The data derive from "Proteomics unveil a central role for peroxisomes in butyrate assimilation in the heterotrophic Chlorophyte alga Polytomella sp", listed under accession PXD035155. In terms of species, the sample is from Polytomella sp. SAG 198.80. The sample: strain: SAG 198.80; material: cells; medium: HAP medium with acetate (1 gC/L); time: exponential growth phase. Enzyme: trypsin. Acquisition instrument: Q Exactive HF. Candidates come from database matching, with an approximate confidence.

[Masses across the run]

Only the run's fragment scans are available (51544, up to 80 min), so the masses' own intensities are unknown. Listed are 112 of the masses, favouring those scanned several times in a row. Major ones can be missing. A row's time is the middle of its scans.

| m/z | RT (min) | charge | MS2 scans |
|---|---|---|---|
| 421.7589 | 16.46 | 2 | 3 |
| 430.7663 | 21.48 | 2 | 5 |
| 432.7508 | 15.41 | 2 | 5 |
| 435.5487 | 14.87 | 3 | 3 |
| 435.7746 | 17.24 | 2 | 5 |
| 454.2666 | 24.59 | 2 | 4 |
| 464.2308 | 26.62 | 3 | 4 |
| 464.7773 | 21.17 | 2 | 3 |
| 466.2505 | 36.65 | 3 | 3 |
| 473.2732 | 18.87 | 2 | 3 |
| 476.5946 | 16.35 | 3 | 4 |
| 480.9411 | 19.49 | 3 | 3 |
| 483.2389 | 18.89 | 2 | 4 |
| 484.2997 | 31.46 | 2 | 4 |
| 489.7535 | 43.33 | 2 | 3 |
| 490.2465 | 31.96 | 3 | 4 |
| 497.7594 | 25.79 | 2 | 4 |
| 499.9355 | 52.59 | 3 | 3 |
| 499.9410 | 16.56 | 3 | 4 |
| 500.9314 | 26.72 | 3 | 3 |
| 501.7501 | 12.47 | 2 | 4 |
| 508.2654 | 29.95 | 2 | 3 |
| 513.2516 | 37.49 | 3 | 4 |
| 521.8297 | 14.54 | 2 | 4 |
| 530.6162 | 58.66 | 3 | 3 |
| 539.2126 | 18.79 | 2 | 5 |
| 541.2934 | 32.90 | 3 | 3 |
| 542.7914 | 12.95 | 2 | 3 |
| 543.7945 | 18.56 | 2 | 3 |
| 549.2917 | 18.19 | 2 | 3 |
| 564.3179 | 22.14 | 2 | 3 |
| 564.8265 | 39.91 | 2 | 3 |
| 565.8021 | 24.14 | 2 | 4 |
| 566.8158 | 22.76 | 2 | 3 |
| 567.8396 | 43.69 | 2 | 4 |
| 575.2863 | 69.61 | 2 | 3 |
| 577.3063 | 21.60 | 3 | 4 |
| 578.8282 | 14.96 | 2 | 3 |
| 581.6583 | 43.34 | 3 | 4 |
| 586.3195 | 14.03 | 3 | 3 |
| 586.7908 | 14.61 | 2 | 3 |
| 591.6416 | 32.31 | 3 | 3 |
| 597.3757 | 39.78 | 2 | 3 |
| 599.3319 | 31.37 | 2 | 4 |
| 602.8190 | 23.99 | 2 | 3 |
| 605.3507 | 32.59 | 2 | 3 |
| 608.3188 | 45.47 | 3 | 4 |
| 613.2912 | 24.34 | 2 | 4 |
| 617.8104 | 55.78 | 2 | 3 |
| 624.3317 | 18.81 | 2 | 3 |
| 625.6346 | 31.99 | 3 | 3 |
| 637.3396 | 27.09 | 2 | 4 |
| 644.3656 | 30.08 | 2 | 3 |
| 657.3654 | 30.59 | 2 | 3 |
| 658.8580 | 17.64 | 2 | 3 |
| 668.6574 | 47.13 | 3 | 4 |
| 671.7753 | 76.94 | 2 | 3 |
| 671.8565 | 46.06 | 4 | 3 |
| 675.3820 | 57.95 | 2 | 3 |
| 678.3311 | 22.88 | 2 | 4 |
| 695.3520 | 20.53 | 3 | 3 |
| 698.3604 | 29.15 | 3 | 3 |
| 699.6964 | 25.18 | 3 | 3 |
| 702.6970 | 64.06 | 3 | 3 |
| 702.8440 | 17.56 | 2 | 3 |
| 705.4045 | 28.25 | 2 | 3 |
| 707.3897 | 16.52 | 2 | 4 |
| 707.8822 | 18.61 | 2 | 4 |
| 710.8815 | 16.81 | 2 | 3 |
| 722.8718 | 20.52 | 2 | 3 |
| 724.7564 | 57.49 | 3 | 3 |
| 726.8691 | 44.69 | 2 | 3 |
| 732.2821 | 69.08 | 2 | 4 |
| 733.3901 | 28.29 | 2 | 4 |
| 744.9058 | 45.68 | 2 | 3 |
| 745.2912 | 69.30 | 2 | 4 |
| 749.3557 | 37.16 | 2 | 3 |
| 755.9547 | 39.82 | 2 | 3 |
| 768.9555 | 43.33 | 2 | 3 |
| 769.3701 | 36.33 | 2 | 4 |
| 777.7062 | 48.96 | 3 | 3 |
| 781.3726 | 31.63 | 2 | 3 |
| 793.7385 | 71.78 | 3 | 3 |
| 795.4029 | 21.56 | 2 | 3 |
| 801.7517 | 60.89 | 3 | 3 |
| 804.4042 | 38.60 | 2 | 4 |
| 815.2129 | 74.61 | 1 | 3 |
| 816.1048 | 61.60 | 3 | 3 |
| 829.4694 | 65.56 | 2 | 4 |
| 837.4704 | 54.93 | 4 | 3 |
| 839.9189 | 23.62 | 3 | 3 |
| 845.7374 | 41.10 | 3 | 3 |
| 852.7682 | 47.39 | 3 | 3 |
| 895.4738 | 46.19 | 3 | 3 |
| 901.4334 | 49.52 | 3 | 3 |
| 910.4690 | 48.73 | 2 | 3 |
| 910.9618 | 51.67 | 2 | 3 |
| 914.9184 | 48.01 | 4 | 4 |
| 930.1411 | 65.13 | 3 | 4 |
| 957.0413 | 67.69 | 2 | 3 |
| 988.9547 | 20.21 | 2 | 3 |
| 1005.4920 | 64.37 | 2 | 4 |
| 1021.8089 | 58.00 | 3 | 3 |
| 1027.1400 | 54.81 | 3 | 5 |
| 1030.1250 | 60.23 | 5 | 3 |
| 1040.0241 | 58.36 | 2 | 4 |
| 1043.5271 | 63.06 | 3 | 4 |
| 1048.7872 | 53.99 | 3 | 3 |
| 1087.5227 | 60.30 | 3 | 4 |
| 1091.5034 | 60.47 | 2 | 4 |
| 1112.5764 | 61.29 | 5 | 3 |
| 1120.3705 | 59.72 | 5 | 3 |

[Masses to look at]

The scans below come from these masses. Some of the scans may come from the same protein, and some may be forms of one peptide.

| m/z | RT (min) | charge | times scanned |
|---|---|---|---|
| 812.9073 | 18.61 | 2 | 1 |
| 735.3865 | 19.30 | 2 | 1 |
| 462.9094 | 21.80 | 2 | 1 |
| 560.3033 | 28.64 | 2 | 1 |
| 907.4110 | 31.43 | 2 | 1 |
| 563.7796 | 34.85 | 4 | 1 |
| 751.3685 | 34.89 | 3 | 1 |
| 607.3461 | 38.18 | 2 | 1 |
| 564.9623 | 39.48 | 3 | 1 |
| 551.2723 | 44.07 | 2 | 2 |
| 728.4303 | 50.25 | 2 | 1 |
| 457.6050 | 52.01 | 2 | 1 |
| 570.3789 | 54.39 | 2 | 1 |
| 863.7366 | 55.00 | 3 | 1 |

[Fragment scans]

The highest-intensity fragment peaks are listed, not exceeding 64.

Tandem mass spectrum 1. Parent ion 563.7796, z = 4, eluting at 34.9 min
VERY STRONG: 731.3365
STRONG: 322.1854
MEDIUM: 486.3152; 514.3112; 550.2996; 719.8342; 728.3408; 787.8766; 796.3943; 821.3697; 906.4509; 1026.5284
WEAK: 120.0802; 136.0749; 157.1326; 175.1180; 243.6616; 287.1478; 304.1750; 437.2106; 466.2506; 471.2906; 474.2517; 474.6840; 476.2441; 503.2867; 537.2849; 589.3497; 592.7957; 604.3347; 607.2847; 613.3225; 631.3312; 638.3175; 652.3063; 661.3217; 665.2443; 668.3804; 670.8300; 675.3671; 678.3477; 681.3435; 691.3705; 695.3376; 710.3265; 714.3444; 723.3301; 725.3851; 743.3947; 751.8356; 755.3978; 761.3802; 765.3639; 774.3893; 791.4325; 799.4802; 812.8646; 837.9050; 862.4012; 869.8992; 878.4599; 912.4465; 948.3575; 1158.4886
Top hit: FRPIPGEDDRYDLQIDFR
Confidence: 99%
Assigned peaks:
y1+: 175.1180
y2+: 322.1854
y3+: 437.2106
y4+: 550.2996
y5+: 678.3477
y6+: 791.4325
y7+: 906.4509
y9++: 613.3225
y10++: 670.8300
y11++: 728.3408
y13++: 821.3697
y14++: 869.8992
b2+: 304.1750
b4+: 514.3112
b6+: 668.3804
b8+: 912.4465
b12++: 731.3365
b13++: 787.8766
y5-NH3+: 661.3217
y11-NH3++: 719.8342
y13-NH3++: 812.8646
b2-NH3+: 287.1478
a4+: 486.3152
imm F: 120.0802
imm Y: 136.0749

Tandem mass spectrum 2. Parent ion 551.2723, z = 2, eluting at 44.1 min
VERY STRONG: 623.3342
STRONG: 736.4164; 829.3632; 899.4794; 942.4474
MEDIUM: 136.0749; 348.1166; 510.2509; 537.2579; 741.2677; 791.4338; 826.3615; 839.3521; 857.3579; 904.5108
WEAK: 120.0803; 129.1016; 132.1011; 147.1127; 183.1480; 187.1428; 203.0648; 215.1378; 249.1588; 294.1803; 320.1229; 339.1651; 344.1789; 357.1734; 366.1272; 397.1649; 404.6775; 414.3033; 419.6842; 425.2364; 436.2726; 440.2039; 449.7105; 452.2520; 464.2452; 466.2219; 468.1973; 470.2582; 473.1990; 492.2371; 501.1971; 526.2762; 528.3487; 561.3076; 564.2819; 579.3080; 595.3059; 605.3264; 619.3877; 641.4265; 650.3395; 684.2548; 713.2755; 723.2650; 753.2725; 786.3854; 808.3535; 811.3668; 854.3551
Top hit: none found

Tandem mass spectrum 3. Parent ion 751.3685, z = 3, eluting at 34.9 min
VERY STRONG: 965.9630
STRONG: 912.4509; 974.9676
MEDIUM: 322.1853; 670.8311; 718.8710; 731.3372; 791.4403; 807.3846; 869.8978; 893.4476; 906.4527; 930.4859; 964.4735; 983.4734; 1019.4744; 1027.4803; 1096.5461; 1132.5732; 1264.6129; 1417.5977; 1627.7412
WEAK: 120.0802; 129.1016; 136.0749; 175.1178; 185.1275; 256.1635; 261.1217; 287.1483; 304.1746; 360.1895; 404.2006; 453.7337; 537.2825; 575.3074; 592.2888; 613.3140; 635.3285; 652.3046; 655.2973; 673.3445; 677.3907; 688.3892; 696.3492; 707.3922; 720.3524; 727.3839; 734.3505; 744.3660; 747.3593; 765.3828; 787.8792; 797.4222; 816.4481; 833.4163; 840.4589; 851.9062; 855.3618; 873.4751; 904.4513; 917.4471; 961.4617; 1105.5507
Same neutral mass as scan 1, at another charge and at about the same time. Shared peaks include scan 1's b13++, y1+, y2+, y6+, y7+, y9++, y10++ and y14++.
Top hit: FRPIPGEDDRYDLQIDFR
Confidence: 99%
Assigned peaks:
y1+: 175.1178
y2+: 322.1853
y6+: 791.4403
y7+: 906.4527
y7++: 453.7337
y9++: 613.3140
y10++: 670.8311
y14++: 869.8978
y16++: 974.9676
b2+: 304.1746
b7+: 797.4222
b8+: 912.4509
b9+: 1027.4803
b10++: 592.2888
b12++: 731.3372
b13++: 787.8792
b14++: 851.9062
b16++: 965.9630
b2-NH3+: 287.1483
imm F: 120.0802
imm Y: 136.0749

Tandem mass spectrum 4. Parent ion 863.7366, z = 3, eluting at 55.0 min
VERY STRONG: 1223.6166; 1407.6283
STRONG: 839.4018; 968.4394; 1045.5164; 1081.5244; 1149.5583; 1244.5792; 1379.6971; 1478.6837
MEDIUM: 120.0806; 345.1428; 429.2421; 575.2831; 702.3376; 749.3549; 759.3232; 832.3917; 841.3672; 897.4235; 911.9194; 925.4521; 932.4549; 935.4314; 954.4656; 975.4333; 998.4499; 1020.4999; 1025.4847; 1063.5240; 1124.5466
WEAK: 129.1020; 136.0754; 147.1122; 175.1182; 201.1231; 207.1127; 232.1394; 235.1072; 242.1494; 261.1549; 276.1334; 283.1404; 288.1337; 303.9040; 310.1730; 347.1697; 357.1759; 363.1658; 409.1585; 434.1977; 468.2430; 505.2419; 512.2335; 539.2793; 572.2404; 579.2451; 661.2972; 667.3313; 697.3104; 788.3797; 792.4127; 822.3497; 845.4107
Top hit: ASFQAYVTQDAYYLEHYASAYK
Confidence: 99%
Assigned peaks:
y1+: 147.1122
y2+: 310.1730
y4+: 468.2430
y5+: 539.2793
y6+: 702.3376
y7+: 839.4018
y8+: 968.4394
y9+: 1081.5244
y10+: 1244.5792
y11+: 1407.6283
y12+: 1478.6837
y15++: 911.9194
b4+: 434.1977
b5+: 505.2419
y1-H2O+: 129.1020
y9-H2O+: 1063.5240
b3-H2O+: 288.1337
b7-H2O+: 749.3549
b16-H2O++: 935.4314
FQA internal: 347.1697
SFQ internal: 363.1658
imm F: 120.0806
imm Y: 136.0754

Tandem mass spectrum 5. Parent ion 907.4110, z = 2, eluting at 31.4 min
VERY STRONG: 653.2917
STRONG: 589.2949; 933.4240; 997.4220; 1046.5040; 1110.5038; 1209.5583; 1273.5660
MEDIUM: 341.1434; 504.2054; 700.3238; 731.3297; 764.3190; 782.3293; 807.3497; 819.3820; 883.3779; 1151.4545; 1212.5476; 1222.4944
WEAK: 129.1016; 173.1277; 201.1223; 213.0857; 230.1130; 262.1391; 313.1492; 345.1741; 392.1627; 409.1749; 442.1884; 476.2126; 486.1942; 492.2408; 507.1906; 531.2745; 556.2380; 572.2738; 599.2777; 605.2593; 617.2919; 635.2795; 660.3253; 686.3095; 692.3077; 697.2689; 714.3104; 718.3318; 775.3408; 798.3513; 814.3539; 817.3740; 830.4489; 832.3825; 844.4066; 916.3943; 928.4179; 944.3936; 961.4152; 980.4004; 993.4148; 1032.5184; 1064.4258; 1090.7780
Top hit: not identified

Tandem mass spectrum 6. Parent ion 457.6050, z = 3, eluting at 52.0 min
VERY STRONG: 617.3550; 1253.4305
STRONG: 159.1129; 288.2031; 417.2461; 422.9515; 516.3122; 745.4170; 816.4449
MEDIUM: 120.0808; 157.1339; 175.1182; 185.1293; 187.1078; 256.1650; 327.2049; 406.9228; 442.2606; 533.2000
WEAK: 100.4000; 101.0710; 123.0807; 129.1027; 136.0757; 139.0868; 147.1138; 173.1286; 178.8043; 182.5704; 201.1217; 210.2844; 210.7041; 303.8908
Top hit: SVLAALAQTVELR
Confidence: 99%
Assigned peaks:
y1+: 175.1182
y2+: 288.2031
y3+: 417.2461
y4+: 516.3122
y5+: 617.3550
y6+: 745.4170
y7+: 816.4449
b2+: 187.1078
b5+: 442.2606
a2+: 159.1129
LA-CO internal: 157.1339
TV-CO internal: 173.1286
LA internal: 185.1293
TV internal: 201.1217
LAA internal: 256.1650
imm Q: 101.0710

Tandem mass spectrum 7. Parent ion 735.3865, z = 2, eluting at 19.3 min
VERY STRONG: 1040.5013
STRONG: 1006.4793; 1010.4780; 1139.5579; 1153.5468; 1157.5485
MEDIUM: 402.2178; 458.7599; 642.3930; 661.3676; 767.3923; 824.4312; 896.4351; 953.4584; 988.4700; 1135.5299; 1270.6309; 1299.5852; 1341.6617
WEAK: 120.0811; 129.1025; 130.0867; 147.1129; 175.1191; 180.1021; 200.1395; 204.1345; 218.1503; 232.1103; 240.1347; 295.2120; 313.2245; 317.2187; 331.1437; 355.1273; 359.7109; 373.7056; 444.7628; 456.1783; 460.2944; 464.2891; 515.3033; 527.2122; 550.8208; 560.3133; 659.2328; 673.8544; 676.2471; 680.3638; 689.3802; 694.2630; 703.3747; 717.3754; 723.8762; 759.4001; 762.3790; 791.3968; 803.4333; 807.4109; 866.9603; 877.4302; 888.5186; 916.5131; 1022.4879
Top hit: unidentified

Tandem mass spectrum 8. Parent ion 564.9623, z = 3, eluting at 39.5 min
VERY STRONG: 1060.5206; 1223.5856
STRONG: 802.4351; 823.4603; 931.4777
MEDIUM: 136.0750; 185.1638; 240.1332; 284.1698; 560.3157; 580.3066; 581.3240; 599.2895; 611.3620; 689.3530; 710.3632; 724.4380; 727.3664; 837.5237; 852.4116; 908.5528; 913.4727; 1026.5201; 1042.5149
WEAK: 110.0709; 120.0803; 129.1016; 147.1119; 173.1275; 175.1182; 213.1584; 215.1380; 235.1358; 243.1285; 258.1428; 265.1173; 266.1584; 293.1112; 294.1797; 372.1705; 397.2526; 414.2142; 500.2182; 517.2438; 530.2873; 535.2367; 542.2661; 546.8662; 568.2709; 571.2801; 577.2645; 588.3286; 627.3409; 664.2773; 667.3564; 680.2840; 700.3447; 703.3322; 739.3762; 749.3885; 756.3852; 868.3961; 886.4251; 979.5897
Top hit: LVASVYEELEYLHK
Confidence: 99%
Assigned peaks:
y1+: 147.1119
y2+: 284.1698
y3+: 397.2526
y4+: 560.3157
y5+: 689.3530
y6+: 802.4351
y7+: 931.4777
y8+: 1060.5206
y9+: 1223.5856
b2+: 213.1584
y1-H2O+: 129.1016
y2-H2O+: 266.1584
y7-H2O+: 913.4727
y8-H2O+: 1042.5149
a2+: 185.1638
VAS-H2O internal: 240.1332
VAS internal: 258.1428
YE-CO internal: 265.1173
YE internal: 293.1112
EEL internal: 372.1705
YEEL internal: 535.2367
imm H: 110.0709
imm Y: 136.0750

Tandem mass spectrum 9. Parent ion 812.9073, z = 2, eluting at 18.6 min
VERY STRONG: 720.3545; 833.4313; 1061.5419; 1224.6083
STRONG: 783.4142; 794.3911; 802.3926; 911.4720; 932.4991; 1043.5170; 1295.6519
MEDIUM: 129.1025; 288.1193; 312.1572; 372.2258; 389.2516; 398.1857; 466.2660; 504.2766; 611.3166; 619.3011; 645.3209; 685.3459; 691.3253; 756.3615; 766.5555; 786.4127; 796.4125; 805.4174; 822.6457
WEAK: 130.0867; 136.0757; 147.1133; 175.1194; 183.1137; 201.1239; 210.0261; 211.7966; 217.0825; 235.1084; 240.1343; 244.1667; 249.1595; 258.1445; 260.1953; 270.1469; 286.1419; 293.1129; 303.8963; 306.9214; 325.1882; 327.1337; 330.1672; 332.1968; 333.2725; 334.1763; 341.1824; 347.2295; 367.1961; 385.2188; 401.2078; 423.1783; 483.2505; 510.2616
Top hit: ISEAYEVLTDDNKK
Confidence: 99%
Assigned peaks:
y1+: 147.1133
y3+: 389.2516
y4+: 504.2766
y5+: 619.3011
y6+: 720.3545
y7+: 833.4313
y8+: 932.4991
y9+: 1061.5419
y10+: 1224.6083
y11+: 1295.6519
y13++: 756.3615
b2+: 201.1239
b3+: 330.1672
b4+: 401.2078
y1-H2O+: 129.1025
y1-NH3+: 130.0867
y3-NH3+: 372.2258
y9-H2O+: 1043.5170
b2-H2O+: 183.1137
b3-H2O+: 312.1572
SE internal: 217.0825
AY internal: 235.1084
SEA internal: 288.1193
YE internal: 293.1129
imm Y: 136.0757

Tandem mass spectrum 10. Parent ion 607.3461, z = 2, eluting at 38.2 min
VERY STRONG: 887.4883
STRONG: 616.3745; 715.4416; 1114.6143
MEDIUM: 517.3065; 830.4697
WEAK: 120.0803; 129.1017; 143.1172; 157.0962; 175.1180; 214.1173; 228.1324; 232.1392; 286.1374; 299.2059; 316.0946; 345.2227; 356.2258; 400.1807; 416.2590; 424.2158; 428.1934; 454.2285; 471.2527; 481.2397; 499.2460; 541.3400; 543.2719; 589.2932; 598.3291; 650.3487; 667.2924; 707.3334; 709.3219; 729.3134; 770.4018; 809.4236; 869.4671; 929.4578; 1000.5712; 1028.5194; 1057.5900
Top hit: none found

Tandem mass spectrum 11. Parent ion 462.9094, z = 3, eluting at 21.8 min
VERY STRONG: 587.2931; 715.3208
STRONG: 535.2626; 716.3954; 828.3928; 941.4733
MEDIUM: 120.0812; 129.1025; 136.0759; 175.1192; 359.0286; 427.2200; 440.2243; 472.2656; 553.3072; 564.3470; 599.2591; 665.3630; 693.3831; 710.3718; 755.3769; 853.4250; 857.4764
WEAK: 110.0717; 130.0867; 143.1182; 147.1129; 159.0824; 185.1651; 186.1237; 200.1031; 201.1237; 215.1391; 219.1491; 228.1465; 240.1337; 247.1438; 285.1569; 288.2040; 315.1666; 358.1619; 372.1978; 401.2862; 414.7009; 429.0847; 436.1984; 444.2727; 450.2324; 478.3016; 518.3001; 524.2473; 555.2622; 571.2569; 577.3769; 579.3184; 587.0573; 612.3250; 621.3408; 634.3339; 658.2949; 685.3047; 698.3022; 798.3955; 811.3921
Top hit: AQFVLLGSGHSDR
Confidence: 99%
Assigned peaks:
y1+: 175.1192
y5+: 571.2569
y6+: 658.2949
y7+: 715.3208
y7++: 358.1619
y8+: 828.3928
y8++: 414.7009
y9+: 941.4733
b2+: 200.1031
LGSG internal: 315.1666
imm H: 110.0717
imm F: 120.0812

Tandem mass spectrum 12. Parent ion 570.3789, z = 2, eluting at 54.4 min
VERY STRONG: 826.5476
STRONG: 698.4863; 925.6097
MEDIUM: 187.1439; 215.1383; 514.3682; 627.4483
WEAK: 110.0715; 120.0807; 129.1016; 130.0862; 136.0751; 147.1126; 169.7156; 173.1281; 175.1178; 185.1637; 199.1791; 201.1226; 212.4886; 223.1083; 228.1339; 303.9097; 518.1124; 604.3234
Top hit: TLVQALILLR
Confidence: 99%
Assigned peaks:
y1+: 175.1178
y4+: 514.3682
y5+: 627.4483
y6+: 698.4863
y7+: 826.5476
y8+: 925.6097
b2+: 215.1383
a2+: 187.1439
VQ internal: 228.1339

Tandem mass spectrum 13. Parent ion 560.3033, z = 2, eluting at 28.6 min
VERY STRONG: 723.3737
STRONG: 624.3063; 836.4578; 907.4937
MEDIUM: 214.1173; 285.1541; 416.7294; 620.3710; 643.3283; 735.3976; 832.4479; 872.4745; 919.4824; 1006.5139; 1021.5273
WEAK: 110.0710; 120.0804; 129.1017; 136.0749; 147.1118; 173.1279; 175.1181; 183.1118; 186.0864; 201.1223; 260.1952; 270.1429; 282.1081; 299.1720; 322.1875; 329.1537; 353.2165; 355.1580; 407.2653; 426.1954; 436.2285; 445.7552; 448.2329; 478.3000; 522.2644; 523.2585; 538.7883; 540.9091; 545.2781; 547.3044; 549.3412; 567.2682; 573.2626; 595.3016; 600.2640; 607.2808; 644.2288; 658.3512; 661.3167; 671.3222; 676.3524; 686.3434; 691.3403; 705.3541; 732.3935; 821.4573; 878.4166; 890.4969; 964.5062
Top hit: ISSPDAAAFLK
Confidence: 99%
Assigned peaks:
y1+: 147.1118
y2+: 260.1952
y3+: 407.2653
y4+: 478.3000
y5+: 549.3412
y6+: 620.3710
y7+: 735.3976
y8+: 832.4479
y8++: 416.7294
y9+: 919.4824
y10+: 1006.5139
b2+: 201.1223
y1-H2O+: 129.1017
b2-H2O+: 183.1118
b3-H2O+: 270.1429
a2+: 173.1279
AAA internal: 214.1173
PDAA internal: 355.1580
PDAAA internal: 426.1954
PDAAAF internal: 573.2626
imm F: 120.0804

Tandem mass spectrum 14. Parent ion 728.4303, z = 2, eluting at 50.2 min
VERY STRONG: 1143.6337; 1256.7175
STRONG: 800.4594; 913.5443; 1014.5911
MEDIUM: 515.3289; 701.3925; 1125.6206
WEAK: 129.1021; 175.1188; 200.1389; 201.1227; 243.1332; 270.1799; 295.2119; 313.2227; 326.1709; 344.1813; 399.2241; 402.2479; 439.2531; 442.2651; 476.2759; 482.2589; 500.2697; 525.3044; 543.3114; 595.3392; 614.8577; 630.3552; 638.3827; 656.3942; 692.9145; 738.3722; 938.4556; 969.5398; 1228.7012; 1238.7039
Top hit: not identified

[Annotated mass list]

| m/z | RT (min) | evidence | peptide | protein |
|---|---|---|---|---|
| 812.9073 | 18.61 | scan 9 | ISEAYEVLTDDNKK | Uncharacterized protein (A0A7S0URQ0) |
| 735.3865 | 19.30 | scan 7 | not assigned | - |
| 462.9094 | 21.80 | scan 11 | AQFVLLGSGHSDR | starch synthase (A0A7S0UW66) |
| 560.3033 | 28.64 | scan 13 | ISSPDAAAFLK | Small-subunit processome Utp12 domain-containing protein (A0A7S0YFI3) |
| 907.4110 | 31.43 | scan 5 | not assigned | - |
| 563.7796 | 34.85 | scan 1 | FRPIPGEDDRYDLQIDFR | Uncharacterized protein (A0A7S0URQ0) |
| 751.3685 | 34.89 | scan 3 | FRPIPGEDDRYDLQIDFR | Uncharacterized protein (A0A7S0URQ0) |
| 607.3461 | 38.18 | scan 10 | not assigned | - |
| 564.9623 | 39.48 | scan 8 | LVASVYEELEYLHK | Thiaminase-2/PQQC domain-containing protein (A0A7S0VK50) |
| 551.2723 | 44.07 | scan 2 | not assigned | - |
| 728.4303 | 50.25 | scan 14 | not assigned | - |
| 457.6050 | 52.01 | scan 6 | SVLAALAQTVELR | Small-subunit processome Utp12 domain-containing protein (A0A7S0YFI3) |
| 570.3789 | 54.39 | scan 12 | TLVQALILLR | Protein SDA1 (A0A7S0VHF1) |
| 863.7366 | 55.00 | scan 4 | ASFQAYVTQDAYYLEHYASAYK | Thiaminase-2/PQQC domain-containing protein (A0A7S0VK50) |

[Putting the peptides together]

- Scans 1, 3 and 9: 2 peptides of Uncharacterized protein (PPAR00522_LOCUS6461, A0A7S0URQ0, Polytomella parva). These scans cover residues 108-121 and 174-191 of its 431 residues.
- Scans 4 and 8: 2 peptides of Thiaminase-2/PQQC domain-containing protein (PPAR00522_LOCUS19421, A0A7S0VK50, Polytomella parva). These scans cover residues 50-71 and 95-108 of its 796 residues.
- Scans 6 and 13: 2 peptides of Small-subunit processome Utp12 domain-containing protein (PPAR00522_LOCUS9798, A0A7S0YFI3, Polytomella parva). These scans cover residues 75-85 and 124-136 of its 239 residues.